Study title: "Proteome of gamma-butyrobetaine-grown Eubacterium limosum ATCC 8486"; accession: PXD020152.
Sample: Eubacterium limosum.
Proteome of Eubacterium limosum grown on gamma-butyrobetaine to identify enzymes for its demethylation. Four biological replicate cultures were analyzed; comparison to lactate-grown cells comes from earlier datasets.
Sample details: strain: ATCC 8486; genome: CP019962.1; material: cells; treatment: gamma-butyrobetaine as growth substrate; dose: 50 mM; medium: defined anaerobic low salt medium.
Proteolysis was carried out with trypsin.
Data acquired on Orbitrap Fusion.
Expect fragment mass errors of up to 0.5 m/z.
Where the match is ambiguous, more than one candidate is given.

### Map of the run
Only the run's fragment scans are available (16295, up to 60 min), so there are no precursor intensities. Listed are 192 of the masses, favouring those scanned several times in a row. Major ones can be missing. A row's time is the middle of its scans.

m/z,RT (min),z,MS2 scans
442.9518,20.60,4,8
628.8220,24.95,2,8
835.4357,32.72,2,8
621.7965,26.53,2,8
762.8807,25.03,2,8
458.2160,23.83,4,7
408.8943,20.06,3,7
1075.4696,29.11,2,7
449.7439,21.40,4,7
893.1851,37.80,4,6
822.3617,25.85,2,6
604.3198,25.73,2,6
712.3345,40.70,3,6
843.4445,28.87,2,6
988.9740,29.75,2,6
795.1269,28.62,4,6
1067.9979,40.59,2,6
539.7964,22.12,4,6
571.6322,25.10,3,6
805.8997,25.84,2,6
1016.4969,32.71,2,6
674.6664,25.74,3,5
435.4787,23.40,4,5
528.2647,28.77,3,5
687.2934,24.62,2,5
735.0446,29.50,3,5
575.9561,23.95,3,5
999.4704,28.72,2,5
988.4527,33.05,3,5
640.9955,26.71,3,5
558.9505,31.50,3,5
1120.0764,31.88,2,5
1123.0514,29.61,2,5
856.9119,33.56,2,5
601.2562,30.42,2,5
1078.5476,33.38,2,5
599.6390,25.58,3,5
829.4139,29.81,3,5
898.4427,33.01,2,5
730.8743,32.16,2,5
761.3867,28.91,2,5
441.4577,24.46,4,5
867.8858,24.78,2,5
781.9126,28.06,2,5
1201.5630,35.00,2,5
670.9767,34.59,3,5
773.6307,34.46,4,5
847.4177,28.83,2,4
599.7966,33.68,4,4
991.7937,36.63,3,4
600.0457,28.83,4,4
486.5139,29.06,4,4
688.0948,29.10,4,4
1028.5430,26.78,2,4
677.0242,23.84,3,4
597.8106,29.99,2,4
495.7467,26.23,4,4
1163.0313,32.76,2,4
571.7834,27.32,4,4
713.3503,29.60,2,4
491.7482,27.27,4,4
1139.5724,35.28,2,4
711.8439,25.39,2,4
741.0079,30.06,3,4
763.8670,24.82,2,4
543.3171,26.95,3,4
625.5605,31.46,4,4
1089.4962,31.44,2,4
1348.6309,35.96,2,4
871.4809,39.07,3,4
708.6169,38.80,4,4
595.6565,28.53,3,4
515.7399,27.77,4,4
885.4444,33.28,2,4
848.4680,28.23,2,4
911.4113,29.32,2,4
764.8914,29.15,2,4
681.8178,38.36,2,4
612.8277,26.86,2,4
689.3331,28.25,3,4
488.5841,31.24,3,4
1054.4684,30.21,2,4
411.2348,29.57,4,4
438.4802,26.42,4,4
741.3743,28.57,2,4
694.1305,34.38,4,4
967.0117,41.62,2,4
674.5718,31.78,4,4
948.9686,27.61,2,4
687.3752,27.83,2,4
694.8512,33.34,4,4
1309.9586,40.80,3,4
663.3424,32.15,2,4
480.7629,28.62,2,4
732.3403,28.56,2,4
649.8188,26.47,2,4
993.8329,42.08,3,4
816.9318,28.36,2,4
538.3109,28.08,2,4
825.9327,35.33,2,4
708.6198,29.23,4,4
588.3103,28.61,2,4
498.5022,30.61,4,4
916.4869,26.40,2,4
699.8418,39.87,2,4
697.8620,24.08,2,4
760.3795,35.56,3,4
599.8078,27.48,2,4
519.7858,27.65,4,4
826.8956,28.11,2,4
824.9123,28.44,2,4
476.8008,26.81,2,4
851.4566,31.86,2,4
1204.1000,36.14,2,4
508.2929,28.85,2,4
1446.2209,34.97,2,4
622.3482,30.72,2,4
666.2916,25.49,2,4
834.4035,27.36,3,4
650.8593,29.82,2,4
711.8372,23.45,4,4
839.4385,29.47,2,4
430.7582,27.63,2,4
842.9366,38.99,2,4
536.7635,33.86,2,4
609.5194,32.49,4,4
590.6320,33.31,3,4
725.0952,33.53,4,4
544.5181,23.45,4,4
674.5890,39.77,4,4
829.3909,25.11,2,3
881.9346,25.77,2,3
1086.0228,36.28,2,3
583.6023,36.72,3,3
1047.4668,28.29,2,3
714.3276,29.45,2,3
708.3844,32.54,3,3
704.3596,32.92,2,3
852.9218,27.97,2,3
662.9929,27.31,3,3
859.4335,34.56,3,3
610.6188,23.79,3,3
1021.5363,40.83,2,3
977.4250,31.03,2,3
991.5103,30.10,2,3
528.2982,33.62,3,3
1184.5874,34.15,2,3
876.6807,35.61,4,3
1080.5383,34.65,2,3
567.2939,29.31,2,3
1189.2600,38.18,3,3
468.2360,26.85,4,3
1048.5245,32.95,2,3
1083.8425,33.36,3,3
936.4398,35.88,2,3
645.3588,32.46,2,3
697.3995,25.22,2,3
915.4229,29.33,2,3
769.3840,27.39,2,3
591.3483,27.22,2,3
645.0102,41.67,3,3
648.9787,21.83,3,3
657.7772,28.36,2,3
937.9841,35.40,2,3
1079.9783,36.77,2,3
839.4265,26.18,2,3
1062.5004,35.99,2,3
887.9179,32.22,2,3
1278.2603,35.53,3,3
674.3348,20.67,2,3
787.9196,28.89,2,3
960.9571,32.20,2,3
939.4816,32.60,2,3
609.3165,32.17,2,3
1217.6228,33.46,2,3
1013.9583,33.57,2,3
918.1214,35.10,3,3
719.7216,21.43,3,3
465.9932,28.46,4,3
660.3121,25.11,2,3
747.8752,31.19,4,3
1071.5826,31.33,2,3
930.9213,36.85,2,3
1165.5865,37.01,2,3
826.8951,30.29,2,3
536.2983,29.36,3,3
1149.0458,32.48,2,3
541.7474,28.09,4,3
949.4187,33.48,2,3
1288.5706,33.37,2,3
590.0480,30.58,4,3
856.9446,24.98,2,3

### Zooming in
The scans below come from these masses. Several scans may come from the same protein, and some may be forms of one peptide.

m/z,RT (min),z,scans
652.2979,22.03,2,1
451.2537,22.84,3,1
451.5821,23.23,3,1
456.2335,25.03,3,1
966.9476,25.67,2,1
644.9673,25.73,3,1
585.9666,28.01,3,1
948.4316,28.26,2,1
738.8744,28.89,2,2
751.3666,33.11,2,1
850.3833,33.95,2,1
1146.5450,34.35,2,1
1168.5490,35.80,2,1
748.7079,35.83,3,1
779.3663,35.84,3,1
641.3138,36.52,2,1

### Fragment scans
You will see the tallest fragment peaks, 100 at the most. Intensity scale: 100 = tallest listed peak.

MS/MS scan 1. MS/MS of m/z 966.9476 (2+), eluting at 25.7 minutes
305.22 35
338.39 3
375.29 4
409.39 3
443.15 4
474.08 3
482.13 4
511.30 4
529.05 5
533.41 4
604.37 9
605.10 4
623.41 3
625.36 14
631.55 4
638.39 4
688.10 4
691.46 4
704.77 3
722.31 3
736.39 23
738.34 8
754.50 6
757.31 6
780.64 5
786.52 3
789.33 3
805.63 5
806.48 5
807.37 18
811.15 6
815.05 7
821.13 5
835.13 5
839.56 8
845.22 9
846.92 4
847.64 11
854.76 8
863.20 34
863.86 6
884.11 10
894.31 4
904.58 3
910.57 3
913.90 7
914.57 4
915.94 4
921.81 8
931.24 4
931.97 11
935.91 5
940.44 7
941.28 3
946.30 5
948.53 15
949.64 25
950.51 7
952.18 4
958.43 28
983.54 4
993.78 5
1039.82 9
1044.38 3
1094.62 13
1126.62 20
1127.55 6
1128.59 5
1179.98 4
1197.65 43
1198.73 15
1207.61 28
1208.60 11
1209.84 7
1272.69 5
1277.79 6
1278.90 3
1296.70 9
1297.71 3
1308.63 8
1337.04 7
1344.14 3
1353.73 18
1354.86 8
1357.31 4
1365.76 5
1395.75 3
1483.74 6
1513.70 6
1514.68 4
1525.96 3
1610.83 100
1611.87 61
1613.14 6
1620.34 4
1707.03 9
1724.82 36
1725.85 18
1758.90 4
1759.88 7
Candidates, best first:
1. HANPC(cam)GVASAETISEAYR	99%
Fragment ions:
- y(15), 1610.83
- y(15) isotope, 1611.87
- y(11), 1197.65
- y(16), 1724.82
- b(3)-H2O, 305.22
- y(16)++, 863.20
- b(7), 736.39
- y(10), 1126.62
- y(16) isotope, 1725.85
- b(8), 807.37
- y(13), 1353.73
- y(11) isotope, 1198.73
- b(10)-NH3, 948.53
- y(5), 625.36
- b(11), 1094.62
- y(12), 1296.70
- y(7), 839.56
- y(13) isotope, 1354.86
- y(6), 738.34
- b(13), 1308.63
- y(10) isotope, 1127.55
- y(14), 1513.70
- b(17), 1758.90
- b(9), 894.31
- y(14) isotope, 1514.68
- y(12) isotope, 1297.71
- y(2), 338.39
- b(8)-H2O, 789.33
- b(14), 1395.75
- y(3), 409.39

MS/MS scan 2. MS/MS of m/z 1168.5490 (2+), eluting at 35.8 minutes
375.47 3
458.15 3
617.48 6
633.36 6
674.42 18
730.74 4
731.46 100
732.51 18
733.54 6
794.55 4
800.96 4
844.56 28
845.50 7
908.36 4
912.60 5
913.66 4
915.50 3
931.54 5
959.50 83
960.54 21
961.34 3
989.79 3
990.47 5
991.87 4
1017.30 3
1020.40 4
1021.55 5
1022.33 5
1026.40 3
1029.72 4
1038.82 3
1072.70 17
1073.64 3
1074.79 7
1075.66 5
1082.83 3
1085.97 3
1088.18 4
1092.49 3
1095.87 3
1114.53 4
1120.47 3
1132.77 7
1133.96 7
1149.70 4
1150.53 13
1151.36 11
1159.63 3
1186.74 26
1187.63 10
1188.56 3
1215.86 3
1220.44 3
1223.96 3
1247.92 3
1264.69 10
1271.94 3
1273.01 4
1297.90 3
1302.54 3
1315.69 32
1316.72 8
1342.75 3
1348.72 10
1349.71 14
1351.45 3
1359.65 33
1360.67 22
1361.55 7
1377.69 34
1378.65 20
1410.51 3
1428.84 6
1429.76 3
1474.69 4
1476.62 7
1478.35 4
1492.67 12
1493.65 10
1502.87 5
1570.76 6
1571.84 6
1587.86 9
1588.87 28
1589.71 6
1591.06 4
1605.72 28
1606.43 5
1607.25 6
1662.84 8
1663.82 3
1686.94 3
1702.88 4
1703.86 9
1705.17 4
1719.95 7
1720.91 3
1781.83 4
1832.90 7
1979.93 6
Candidates, best first:
1. EGVAFEDC(cam)IENIDIGGPTMLR	99%
Fragment ions:
- y(7), 731.46
- y(9), 959.50
- b(12), 1377.69
- b(12)-H2O, 1359.65
- y(12), 1315.69
- y(8), 844.56
- y(14), 1588.87
- b(14), 1605.72
- y(11), 1186.74
- y(9) isotope, 960.54
- b(12) isotope, 1378.65
- y(6), 674.42
- y(7) isotope, 732.51
- y(10), 1072.70
- a(12), 1349.71
- b(10), 1150.53
- b(13), 1492.67
- b(10) isotope, 1151.36
- b(13) isotope, 1493.65
- b(11), 1264.69
- y(11) isotope, 1187.63
- y(15), 1703.86
- b(14)-H2O, 1587.86
- b(15), 1662.84
- y(12) isotope, 1316.72
- b(16), 1719.95
- y(16), 1832.90
- y(8) isotope, 845.50
- y(14)-H2O, 1570.76
- y(14) isotope, 1589.71
- y(13), 1428.84
- b(6), 633.36
- y(5), 617.48
- y(17), 1979.93
- y(17)++, 990.47
- b(9), 1021.55
- b(13)-H2O, 1474.69
- b(16)-NH3, 1702.88
- b(8), 908.36
- y(10) isotope, 1073.64
- b(15) isotope, 1663.82
- precursor-H2O++, 1159.63
- b(16) isotope, 1720.91
- y(13) isotope, 1429.76

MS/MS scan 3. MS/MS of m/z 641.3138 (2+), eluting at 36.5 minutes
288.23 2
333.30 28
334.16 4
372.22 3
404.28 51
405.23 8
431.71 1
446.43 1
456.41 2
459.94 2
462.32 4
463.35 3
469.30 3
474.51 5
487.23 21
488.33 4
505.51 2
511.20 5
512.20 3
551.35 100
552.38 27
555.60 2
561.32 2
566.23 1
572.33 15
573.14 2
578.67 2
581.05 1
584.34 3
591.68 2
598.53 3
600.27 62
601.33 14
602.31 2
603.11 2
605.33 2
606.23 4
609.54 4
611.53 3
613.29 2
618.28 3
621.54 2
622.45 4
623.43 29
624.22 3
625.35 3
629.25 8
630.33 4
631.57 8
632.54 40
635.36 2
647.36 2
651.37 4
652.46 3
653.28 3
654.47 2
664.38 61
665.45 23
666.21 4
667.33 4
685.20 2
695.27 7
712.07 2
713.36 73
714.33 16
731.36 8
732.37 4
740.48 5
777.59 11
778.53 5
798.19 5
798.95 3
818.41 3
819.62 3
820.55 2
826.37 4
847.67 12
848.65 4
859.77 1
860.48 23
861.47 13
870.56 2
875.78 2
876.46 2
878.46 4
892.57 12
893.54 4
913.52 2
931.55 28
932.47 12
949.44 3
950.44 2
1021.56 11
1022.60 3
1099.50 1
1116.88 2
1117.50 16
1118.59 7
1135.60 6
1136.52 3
Candidates, best first:
1. EMEDLLFAWK	99%
Fragment ions:
- y(4), 551.35
- b(6)-H2O, 713.36
- b(5)-H2O, 600.27
- y(5), 664.38
- y(3), 404.28
- precursor-H2O++, 632.54
- b(8)-H2O, 931.55
- y(2), 333.30
- y(4) isotope, 552.38
- y(5) isotope, 665.45
- b(7)-H2O, 860.48
- b(4)-H2O, 487.23
- b(6)-H2O isotope, 714.33
- b(9)-H2O, 1117.50
- b(5)-H2O isotope, 601.33
- b(7)-H2O isotope, 861.47
- y(7), 892.57
- b(8)-H2O isotope, 932.47
- y(8), 1021.56
- y(6), 777.59
- y(3) isotope, 405.23
- b(6), 731.36
- b(9)-H2O isotope, 1118.59
- y(6) isotope, 778.53
- b(7), 878.46
- b(4)-H2O isotope, 488.33
- b(6) isotope, 732.37
- y(7) isotope, 893.54
- b(5), 618.28
- b(3)-H2O, 372.22
- y(8) isotope, 1022.60
- b(8), 949.44
- y(5)-NH3, 647.36
- b(8) isotope, 950.44

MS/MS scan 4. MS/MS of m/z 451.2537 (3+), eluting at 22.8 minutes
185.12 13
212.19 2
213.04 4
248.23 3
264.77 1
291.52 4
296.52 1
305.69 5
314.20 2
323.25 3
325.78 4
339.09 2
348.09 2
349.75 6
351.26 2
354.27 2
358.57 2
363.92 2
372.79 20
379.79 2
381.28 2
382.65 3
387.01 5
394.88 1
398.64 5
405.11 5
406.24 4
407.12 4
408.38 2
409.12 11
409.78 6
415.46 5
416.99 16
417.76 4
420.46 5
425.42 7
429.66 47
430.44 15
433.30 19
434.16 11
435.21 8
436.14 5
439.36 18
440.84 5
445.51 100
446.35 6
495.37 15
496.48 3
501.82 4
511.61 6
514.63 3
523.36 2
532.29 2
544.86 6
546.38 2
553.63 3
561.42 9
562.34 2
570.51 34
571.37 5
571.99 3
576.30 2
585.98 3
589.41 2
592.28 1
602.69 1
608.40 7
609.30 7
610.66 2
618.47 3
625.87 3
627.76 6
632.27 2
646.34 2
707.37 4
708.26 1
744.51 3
Candidates, best first:
1. VLHHGTVLFNSK	99%
Fragment ions:
- precursor-H2O+++, 445.51
- b(8)++, 429.66
- y(10)++, 570.51
- b(7)++, 372.79
- y(8)++, 433.30
- y(4), 495.37
- a(2), 185.12
- y(10)-H2O++, 561.42
- y(5), 608.40
- y(6), 707.37
- y(4) isotope, 496.48
- b(7), 744.51
- y(6) isotope, 708.26

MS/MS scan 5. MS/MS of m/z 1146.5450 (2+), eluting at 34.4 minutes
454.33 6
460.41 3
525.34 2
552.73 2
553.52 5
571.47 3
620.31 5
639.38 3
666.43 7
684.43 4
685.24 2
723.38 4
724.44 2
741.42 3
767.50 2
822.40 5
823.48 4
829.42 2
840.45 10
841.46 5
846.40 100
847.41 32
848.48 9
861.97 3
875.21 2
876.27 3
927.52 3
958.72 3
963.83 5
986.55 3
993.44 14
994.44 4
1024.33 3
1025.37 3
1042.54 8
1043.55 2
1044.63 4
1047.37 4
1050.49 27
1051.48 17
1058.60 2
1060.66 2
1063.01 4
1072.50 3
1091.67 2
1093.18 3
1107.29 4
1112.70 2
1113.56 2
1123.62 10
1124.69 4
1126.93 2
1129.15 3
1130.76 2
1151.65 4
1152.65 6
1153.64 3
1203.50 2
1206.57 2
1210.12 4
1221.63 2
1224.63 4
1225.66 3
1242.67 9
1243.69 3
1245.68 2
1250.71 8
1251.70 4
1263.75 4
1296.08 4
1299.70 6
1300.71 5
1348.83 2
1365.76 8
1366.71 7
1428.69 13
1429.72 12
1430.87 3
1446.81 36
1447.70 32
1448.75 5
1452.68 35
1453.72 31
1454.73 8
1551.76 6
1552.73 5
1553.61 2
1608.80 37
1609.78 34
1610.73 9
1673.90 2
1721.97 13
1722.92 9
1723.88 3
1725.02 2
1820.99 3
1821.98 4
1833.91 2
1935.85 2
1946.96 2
Candidates, best first:
1. EAGVDVIGVSDVTGFPEC(cam)LDGR	99%
Fragment ions:
- y(7), 846.40
- y(15), 1608.80
- b(15), 1446.81
- y(13), 1452.68
- y(15) isotope, 1609.78
- b(15) isotope, 1447.70
- y(7) isotope, 847.41
- y(13) isotope, 1453.72
- y(9), 1050.49
- y(9) isotope, 1051.48
- y(8), 993.44
- y(16), 1721.97
- b(15)-H2O, 1428.69
- b(15)-H2O isotope, 1429.72
- b(9), 840.45
- b(12)-H2O, 1123.62
- y(16) isotope, 1722.92
- b(13), 1242.67
- y(12), 1365.76
- y(11), 1250.71
- b(11), 1042.54
- y(12) isotope, 1366.71
- b(7)-H2O, 666.43
- y(14), 1551.76
- b(14), 1299.70
- b(5)-H2O, 454.33
- b(9)-H2O, 822.40
- y(14) isotope, 1552.73
- y(5), 620.31
- b(9) isotope, 841.46
- b(14) isotope, 1300.71
- b(13)-H2O, 1224.63
- y(17) isotope, 1821.98
- b(12)-H2O isotope, 1124.69
- y(11) isotope, 1251.70
- b(8)-H2O, 723.38
- b(7), 684.43
- y(8) isotope, 994.44
- y(10), 1151.65
- y(4), 460.41
- b(13) isotope, 1243.69
- y(17), 1820.99
- b(10), 927.52
- b(8), 741.42
- b(13)-H2O isotope, 1225.66
- b(11) isotope, 1043.55
- y(7)-NH3, 829.42

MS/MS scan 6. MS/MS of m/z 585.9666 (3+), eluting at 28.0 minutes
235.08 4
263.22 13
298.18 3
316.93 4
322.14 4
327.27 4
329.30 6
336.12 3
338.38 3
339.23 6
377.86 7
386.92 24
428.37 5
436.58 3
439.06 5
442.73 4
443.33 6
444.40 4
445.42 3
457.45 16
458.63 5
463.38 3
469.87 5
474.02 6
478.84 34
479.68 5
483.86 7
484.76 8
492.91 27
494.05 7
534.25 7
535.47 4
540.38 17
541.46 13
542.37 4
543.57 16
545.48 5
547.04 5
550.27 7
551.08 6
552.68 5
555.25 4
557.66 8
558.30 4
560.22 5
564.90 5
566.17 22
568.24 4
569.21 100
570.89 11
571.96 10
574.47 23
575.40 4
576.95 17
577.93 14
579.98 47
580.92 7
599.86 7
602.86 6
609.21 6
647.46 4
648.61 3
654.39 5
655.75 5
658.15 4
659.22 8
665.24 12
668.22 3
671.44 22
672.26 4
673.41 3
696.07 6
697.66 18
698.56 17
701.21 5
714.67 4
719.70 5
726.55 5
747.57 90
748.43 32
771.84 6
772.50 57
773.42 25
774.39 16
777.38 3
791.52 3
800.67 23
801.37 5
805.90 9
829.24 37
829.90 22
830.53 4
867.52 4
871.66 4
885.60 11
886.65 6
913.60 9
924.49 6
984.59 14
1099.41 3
Candidates, best first:
1. VGGDVLKDTVTMTYEK	99%
Fragment ions:
- y(6), 772.50
- precursor-H2O+++, 579.98
- y(15)++, 829.24
- b(10)++, 492.91
- y(6) isotope, 773.42
- y(6)++, 386.92
- y(14)++, 800.67
- y(5), 671.44
- y(4), 540.38
- b(11)++, 543.57
- b(10), 984.59
- y(11)++, 665.24
- b(9), 885.60
- b(4), 329.30
- b(9) isotope, 886.65
- y(5)-NH3, 654.39
- b(5), 428.37
- y(5) isotope, 672.26

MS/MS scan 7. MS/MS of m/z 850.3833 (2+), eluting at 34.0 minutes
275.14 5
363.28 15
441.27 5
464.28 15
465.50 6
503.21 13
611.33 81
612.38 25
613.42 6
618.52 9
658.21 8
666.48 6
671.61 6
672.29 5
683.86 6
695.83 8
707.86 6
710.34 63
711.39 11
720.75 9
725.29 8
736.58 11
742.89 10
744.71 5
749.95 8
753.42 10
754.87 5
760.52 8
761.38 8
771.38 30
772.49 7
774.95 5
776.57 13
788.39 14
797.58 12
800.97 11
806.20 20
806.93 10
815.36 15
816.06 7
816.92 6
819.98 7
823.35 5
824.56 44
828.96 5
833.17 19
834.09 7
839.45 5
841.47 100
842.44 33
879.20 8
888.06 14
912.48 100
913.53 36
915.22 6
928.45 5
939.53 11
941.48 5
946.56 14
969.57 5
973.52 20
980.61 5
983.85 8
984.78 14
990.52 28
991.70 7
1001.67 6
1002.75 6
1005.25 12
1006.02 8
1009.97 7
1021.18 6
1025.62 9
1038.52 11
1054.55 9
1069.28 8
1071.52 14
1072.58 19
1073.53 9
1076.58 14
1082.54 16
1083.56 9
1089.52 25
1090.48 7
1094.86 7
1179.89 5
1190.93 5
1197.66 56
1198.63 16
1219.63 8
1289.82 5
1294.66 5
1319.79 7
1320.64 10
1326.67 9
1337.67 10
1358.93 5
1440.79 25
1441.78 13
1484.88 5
Candidates, best first:
1. VC(cam)NEN(deam)GIAMVFTGMR	98%
Fragment ions:
- y(8), 912.48
- y(5), 611.33
- y(6), 710.34
- y(11), 1197.66
- y(8) isotope, 913.53
- b(7)-NH3, 771.38
- b(9), 990.52
- b(10), 1089.52
- y(13), 1440.79
- y(5) isotope, 612.38
- b(9)-NH3, 973.52
- b(10)-NH3, 1072.58
- y(11) isotope, 1198.63
- y(10), 1082.54
- y(4), 464.28
- y(3), 363.28
- b(7), 788.39
- b(10)-H2O, 1071.52
- y(13) isotope, 1441.78
- b(4), 503.21
- y(14)++, 800.97
- y(6) isotope, 711.39
- b(12), 1337.67
- b(12)-NH3, 1320.64
- y(9), 1025.62
- y(12), 1326.67
- y(10) isotope, 1083.56
- b(10)-NH3 isotope, 1073.53
- b(11)-NH3, 1219.63
- b(6)-NH3, 658.21
- b(7)-NH3 isotope, 772.49
- b(10) isotope, 1090.48
- b(9) isotope, 991.70
- y(7)-H2O, 823.35

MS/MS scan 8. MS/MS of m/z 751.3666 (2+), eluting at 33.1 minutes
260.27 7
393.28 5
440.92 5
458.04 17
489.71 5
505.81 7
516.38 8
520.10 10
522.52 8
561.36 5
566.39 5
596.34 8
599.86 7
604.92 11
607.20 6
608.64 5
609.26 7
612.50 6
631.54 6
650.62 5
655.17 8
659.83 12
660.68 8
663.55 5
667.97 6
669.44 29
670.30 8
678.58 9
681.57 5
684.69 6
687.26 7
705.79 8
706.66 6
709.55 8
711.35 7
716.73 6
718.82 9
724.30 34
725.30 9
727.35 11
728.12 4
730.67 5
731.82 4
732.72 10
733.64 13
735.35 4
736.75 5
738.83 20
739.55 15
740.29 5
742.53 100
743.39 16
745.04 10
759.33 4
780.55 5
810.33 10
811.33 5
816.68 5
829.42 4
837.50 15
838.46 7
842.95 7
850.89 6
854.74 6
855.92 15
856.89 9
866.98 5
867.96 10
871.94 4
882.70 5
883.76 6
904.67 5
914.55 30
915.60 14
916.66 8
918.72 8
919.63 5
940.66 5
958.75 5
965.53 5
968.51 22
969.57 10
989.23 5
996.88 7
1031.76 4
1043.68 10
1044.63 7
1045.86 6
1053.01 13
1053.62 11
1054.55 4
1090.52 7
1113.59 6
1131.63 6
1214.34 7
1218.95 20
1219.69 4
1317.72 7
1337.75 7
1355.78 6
Candidates, best first:
1. ALVSYMFEDGELK	99%
Fragment ions:
- precursor-H2O++, 742.53
- y(8), 968.51
- y(7), 837.50
- y(8) isotope, 969.57
- b(5)-H2O, 516.38
- b(12)-H2O, 1337.75
- y(11), 1317.72
- y(2), 260.27
- y(7) isotope, 838.46
- y(9), 1131.63
- b(12), 1355.78
- y(5), 561.36

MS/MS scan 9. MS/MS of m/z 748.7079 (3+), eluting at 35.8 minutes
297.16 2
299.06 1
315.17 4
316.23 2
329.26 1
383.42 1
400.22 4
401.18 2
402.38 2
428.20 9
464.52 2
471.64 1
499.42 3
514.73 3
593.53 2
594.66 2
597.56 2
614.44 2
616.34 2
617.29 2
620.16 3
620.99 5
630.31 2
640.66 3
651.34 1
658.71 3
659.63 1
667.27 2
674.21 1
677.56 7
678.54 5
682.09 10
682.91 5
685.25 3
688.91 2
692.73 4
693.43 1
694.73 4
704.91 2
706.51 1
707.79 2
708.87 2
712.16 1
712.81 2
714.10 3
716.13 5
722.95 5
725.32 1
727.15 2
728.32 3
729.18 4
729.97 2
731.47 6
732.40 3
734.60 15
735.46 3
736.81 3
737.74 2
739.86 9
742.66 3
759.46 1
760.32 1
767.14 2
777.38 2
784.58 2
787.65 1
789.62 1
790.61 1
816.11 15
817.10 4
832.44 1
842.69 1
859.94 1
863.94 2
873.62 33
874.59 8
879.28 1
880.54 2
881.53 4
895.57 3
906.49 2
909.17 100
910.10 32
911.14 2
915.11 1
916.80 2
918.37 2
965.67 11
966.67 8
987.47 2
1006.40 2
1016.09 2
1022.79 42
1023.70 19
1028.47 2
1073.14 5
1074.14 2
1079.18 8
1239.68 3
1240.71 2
Candidates, best first:
1. VTNIADYLDPDFTLEDFKK	99%
Fragment ions:
- y(15)++, 909.17
- y(17)++, 1022.79
- y(14)++, 873.62
- y(12)++, 734.60
- y(13)++, 816.11
- y(16)++, 965.67
- y(17)+++, 682.09
- b(4), 428.20
- y(18)++, 1073.14
- b(3), 315.17
- b(5), 499.42
- y(10), 1239.68
- b(6), 614.44
- b(3)-H2O, 297.16
- y(7), 880.54
- y(10) isotope, 1240.71

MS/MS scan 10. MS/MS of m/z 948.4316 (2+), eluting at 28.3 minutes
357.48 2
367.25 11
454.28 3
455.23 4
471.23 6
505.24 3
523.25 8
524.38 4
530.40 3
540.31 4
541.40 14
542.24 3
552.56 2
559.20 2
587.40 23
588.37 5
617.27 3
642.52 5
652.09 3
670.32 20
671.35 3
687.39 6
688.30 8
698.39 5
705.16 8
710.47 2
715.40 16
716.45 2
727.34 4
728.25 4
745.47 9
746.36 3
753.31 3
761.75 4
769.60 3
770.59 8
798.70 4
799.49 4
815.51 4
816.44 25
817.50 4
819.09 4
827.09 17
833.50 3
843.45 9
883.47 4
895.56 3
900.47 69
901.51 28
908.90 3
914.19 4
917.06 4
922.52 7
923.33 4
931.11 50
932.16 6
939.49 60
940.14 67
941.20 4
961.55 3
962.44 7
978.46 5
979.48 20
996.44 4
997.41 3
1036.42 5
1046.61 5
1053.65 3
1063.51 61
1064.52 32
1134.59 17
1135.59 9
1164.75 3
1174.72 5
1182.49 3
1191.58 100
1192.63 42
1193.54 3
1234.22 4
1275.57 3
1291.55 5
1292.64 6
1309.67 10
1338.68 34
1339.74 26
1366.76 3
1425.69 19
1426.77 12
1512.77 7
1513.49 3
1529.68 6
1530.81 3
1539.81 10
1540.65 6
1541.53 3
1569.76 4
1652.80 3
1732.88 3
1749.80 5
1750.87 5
Candidates, best first:
1. QDLNSFGAYGQQGYGYK	99%
Fragment ions:
- y(11), 1191.58
- y(8), 900.47
- y(9), 1063.51
- precursor-H2O++, 939.49
- y(11) isotope, 1192.63
- y(12), 1338.68
- y(9) isotope, 1064.52
- y(8) isotope, 901.51
- y(12) isotope, 1339.74
- b(8)-NH3, 816.44
- y(5), 587.40
- b(9)-NH3, 979.48
- y(13), 1425.69
- y(15)++, 827.09
- y(10), 1134.59
- y(6), 715.40
- b(5)-NH3, 541.40
- y(13) isotope, 1426.77
- y(3), 367.25
- b(12), 1309.67
- y(14), 1539.81
- b(7)-NH3, 745.47
- y(10) isotope, 1135.59
- y(7), 843.45
- y(14)++, 770.59
- b(6)-NH3, 688.30
- b(14)-NH3, 1512.77
- b(6)-H2O, 687.39
- b(12)-NH3, 1292.64
- y(14) isotope, 1540.65
- b(4), 471.23
- b(14), 1529.68
- b(12)-H2O, 1291.55
- y(5) isotope, 588.37
- y(9)-NH3, 1046.61
- b(9)-H2O, 978.46
- y(6)-NH3, 698.39
- b(10)-NH3, 1036.42
- b(8)-H2O, 815.51
- b(5)-H2O, 540.31
- b(9), 996.44
- b(8)-NH3 isotope, 817.50
- y(8)-NH3, 883.47
- b(15)-NH3, 1569.76
- b(5)-NH3 isotope, 542.24
- b(7)-NH3 isotope, 746.36
- b(10), 1053.65
- b(8), 833.50
- b(14) isotope, 1530.81
- b(4)-NH3, 454.28
- b(13), 1366.76
- b(9) isotope, 997.41
- y(15), 1652.80
- b(16)-NH3, 1732.88
- y(6) isotope, 716.45

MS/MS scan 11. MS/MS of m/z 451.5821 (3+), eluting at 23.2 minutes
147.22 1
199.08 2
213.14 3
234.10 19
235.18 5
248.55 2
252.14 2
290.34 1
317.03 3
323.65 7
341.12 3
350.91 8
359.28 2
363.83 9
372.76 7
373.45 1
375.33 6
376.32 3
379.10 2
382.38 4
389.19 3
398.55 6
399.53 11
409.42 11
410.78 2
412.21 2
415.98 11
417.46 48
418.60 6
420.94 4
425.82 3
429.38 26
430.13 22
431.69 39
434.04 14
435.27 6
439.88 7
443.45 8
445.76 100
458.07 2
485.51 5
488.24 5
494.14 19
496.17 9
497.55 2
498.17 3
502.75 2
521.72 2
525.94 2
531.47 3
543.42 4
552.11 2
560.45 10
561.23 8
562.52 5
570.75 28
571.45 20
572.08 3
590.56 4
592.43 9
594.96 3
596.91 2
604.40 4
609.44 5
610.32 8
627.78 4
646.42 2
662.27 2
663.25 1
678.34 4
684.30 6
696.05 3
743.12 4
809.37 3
Relative to scan 4, the neutral mass is about 0.99 Da heavier. Recurring here: that scan's b(7)++, b(8)++ and y(10)++.
Candidates, best first:
1. VLHHGTVLFN(deam)SK	98%
Fragment ions:
- precursor-H2O+++, 445.76
- y(10)++, 570.75
- b(8)++, 429.38
- y(2), 234.10
- y(8)++, 434.04
- b(10)++, 560.45
- y(4), 496.17
- b(7)-H2O++, 363.83
- y(5)-NH3, 592.43
- b(7)++, 372.76
- y(5), 609.44
- y(7), 809.37
- b(2), 213.14

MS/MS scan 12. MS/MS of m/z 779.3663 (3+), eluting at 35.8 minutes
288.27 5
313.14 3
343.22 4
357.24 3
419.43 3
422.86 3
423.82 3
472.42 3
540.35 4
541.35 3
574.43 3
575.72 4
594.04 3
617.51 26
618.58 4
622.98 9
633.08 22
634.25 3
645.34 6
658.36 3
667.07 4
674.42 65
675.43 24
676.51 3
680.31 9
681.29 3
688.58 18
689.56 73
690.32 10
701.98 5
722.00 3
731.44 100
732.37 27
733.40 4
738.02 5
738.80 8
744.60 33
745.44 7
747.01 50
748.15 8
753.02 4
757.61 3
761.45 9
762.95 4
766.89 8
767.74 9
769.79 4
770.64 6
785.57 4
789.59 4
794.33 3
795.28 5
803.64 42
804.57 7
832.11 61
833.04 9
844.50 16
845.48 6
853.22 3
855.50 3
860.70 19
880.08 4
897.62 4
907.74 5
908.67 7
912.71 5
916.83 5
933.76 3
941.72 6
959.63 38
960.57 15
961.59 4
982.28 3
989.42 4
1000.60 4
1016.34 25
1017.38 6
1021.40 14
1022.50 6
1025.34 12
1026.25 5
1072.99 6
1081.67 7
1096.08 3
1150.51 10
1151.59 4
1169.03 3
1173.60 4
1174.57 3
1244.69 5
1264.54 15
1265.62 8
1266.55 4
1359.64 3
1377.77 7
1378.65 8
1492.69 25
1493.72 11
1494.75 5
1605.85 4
The same neutral mass as scan 2, in a different charge state and at about the same time. Recurring here: that scan's b(11), b(12), b(13), b(14), y(5), y(6), y(7) and y(8).
Candidates, best first:
1. EGVAFEDC(cam)IENIDIGGPTMLR	99%
Fragment ions:
- y(7), 731.44
- b(12)++, 689.56
- y(6), 674.42
- b(15)++, 832.11
- b(13)++, 747.01
- b(14)++, 803.64
- y(9) or b(18)++, 959.63
- y(7) isotope, 732.37
- y(5), 617.51
- b(13), 1492.69
- y(6) isotope, 675.43
- b(11)++, 633.08
- b(16)++, 860.70
- y(8), 844.50
- b(11), 1264.54
- b(9), 1021.40
- b(13) isotope, 1493.72
- b(10), 1150.51
- b(12)-H2O++, 680.31
- b(11) isotope, 1265.62
- b(12) isotope, 1378.65
- b(20)++, 1081.67
- b(12), 1377.77
- b(9) isotope, 1022.50
- y(8) isotope, 845.48
- y(2), 288.27
- y(5) isotope, 618.58
- b(10) isotope, 1151.59
- b(14), 1605.85
- b(4), 357.24
- y(3), 419.43
- b(12)-H2O, 1359.64
- y(11)++, 594.04
- y(12)++, 658.36

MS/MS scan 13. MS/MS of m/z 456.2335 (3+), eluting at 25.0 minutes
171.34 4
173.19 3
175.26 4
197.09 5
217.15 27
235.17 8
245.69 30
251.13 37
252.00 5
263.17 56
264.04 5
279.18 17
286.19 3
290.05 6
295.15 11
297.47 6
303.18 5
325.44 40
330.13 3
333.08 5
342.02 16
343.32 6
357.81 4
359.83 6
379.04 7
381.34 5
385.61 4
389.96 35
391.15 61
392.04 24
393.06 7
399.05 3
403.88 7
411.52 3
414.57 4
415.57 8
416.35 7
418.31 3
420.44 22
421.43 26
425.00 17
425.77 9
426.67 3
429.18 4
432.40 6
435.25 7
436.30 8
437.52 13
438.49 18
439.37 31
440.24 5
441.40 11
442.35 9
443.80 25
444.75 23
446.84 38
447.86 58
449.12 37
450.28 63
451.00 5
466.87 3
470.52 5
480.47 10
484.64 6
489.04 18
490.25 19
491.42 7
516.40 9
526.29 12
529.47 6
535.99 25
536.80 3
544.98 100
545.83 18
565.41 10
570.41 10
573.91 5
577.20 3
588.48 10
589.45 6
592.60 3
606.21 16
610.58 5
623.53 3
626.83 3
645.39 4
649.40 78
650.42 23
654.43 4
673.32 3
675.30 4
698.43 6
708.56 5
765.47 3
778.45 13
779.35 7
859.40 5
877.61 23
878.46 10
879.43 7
Candidates, best first:
1. DYEKLEVVTDR	99%
Fragment ions:
- y(9)++, 544.98
- b(5), 649.40
- precursor-H2O+++, 450.28
- y(3), 391.15
- b(5)++, 325.44
- a(2), 251.13
- b(6)++, 389.96
- b(7)++, 439.37
- y(4)++, 245.69
- y(9)-H2O++ or b(4), 535.99
- b(5) isotope, 650.42
- b(7), 877.61
- y(4), 490.25
- b(8)++, 489.04
- b(2), 279.18
- b(6), 778.45
- y(5)++, 295.15
- b(7) isotope, 878.46
- y(4) isotope, 491.42
- b(6) isotope, 779.35
- y(2), 290.05

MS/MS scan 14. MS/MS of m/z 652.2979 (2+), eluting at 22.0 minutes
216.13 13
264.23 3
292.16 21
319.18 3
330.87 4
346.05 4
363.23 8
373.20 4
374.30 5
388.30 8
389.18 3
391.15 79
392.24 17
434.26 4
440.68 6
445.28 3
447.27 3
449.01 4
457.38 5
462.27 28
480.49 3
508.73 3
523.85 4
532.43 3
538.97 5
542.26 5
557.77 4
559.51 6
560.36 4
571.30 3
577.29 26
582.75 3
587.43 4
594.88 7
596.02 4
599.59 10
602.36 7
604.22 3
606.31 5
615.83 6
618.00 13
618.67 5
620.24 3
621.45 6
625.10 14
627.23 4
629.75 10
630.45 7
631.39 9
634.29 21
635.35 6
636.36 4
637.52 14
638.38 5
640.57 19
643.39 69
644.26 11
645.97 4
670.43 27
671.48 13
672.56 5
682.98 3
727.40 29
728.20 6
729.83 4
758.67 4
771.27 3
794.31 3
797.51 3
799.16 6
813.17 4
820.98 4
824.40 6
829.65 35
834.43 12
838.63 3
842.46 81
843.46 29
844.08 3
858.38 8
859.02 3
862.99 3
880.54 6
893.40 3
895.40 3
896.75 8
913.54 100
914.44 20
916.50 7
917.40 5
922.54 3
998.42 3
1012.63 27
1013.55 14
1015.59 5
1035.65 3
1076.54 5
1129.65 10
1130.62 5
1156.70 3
Candidates, best first:
1. C(cam)MVAN(deam)GPGQVNR	99%
Fragment ions:
- y(9), 913.54
- y(8), 842.46
- b(3), 391.15
- precursor-H2O++, 643.39
- y(8) isotope, 843.46
- y(7), 727.40
- b(4), 462.27
- y(10), 1012.63
- y(6), 670.43
- b(5), 577.29
- b(6), 634.29
- b(2), 292.16
- y(9) isotope, 914.44
- b(3) isotope, 392.24
- y(10) isotope, 1013.55
- y(6) isotope, 671.48
- b(11), 1129.65
- y(3), 388.30
- a(3), 363.23
- b(9), 916.50
- b(6) isotope, 635.35
- y(7) isotope, 728.20
- a(6), 606.31
- b(9) isotope, 917.40
- b(10), 1015.59
- b(11) isotope, 1130.62
- b(3)-H2O, 373.20
- a(4), 434.26
- b(10)-NH3, 998.42
- a(2), 264.23
- b(8)-NH3, 771.27

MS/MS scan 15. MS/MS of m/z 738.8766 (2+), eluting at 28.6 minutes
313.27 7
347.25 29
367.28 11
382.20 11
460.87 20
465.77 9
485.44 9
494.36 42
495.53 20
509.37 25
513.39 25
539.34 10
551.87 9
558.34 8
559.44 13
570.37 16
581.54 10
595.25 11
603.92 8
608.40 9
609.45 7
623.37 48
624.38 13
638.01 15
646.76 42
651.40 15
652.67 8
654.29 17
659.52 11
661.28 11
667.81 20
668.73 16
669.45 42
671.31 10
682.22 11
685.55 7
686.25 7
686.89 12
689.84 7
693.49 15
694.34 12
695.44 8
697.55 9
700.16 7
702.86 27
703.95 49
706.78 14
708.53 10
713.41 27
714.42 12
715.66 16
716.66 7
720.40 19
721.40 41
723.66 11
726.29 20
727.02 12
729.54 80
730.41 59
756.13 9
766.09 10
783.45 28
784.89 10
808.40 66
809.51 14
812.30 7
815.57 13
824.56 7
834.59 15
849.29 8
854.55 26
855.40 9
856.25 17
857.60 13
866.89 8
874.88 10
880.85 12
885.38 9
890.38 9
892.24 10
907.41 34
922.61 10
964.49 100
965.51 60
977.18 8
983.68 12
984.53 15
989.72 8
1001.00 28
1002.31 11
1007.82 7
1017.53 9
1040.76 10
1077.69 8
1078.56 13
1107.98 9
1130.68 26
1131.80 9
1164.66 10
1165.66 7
Candidates, best first:
1. ALQSLGVNAEFN(deam)GR	90%
Fragment ions:
- y(9), 964.49
- precursor-H2O++, 729.54
- y(7), 808.40
- y(9) isotope, 965.51
- y(5), 623.37
- y(4), 494.36
- y(12)++, 646.76
- b(7), 669.45
- y(8), 907.41
- y(3), 347.25
- b(8), 783.45
- b(9), 854.55
- b(11), 1130.68
- b(5), 513.39
- b(6), 570.37
- y(7) isotope, 809.51
- y(5) isotope, 624.38
- b(10), 983.68
- b(4)-H2O, 382.20
- y(11), 1164.66
- y(10)++, 539.34
- b(11) isotope, 1131.80
- b(9) isotope, 855.40
- y(10), 1077.69
- b(3), 313.27
- y(11) isotope, 1165.66

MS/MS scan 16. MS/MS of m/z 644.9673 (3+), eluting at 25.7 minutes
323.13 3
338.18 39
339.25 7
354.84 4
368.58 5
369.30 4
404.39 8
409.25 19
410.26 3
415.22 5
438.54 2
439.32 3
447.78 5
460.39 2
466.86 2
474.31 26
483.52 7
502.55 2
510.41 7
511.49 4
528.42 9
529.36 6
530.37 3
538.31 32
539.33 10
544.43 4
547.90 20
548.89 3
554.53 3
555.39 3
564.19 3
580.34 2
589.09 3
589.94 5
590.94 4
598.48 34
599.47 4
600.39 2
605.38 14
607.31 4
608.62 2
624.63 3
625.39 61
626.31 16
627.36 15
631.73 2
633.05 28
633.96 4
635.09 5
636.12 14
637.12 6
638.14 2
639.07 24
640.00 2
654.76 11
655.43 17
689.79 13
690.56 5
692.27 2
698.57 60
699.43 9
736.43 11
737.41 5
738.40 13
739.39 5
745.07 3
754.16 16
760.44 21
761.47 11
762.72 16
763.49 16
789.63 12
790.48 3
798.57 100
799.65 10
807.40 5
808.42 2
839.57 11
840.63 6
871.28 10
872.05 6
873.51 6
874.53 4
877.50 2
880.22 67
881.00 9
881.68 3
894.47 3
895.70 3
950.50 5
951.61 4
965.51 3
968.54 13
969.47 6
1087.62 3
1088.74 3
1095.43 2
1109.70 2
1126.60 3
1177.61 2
Same neutral mass as scan 1, at another charge and at about the same time. The peaks in common include scan 1's b(8), b(9), y(2), y(3), y(5), y(6), y(7) and y(10).
Candidates, best first:
1. HANPC(cam)GVASAETISEAYR	99%
Fragment ions:
- b(16)++, 798.57
- b(17)++, 880.22
- y(5), 625.39
- b(14)++, 698.57
- y(2), 338.18
- b(12)++, 598.48
- y(4), 538.31
- b(10)-H2O++, 474.31
- precursor-H2O+++, 639.07
- b(11)++, 547.90
- y(3), 409.25
- y(5) isotope, 626.31
- b(15)++, 762.72
- y(8), 968.54
- y(6), 738.40
- b(16)-H2O++, 789.63
- b(7), 736.43
- b(13)++, 654.76
- y(7), 839.57
- y(4) isotope, 539.33
- y(8) isotope, 969.47
- y(7) isotope, 840.63
- b(8), 807.40
- b(7) isotope, 737.41
- y(8)-H2O, 950.50
- b(9)++, 447.78
- y(6) isotope, 739.39
- y(5)-H2O, 607.31
- y(8)-H2O isotope, 951.61
- b(9), 894.47
- y(3) isotope, 410.26
- b(10), 965.51
- y(10), 1126.60
- b(3), 323.13
- b(8) isotope, 808.42
- b(5), 580.34

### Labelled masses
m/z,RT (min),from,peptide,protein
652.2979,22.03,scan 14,C(cam)MVAN(deam)GPGQVNR,purH
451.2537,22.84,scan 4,VLHHGTVLFNSK,lipoate--protein ligase (A0AAC9W3P5)
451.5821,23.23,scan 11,VLHHGTVLFN(deam)SK,lipoate--protein ligase (A0AAC9W3P5)
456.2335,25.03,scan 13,DYEKLEVVTDR,purH
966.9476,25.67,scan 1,HANPC(cam)GVASAETISEAYR,purH
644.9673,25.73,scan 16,HANPC(cam)GVASAETISEAYR,purH
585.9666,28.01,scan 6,VGGDVLKDTVTMTYEK,purH
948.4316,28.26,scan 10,QDLNSFGAYGQQGYGYK,rex
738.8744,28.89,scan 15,ALQSLGVNAEFN(deam)GR,lipoate--protein ligase (A0AAC9W3P5)
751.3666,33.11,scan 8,ALVSYMFEDGELK,lipoate--protein ligase (A0AAC9W3P5)
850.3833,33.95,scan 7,VC(cam)NEN(deam)GIAMVFTGMR,purH
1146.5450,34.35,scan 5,EAGVDVIGVSDVTGFPEC(cam)LDGR,purH
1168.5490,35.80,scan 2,EGVAFEDC(cam)IENIDIGGPTMLR,purH
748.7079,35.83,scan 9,VTNIADYLDPDFTLEDFKK,lipoate--protein ligase (A0AAC9W3P5)
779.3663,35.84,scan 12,EGVAFEDC(cam)IENIDIGGPTMLR,purH
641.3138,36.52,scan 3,EMEDLLFAWK,purH

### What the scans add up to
- Scans 1, 2, 3, 5, 6, 7, 12, 13, 14 and 16: 8 peptides of Bifunctional purine biosynthesis protein PurH (purH, A0AAC9W3A8). These scans cover residues 39-60, 110-130, 192-207, 274-291, 380-390, 396-405, 422-433 and 491-505 of its 510 residues.
- Scans 4, 8, 9, 11 and 15: 4 peptides of lipoate--protein ligase (B2M23_15620, A0AAC9W3P5). These scans cover residues 109-122, 144-155 and 182-213 of its 329 residues.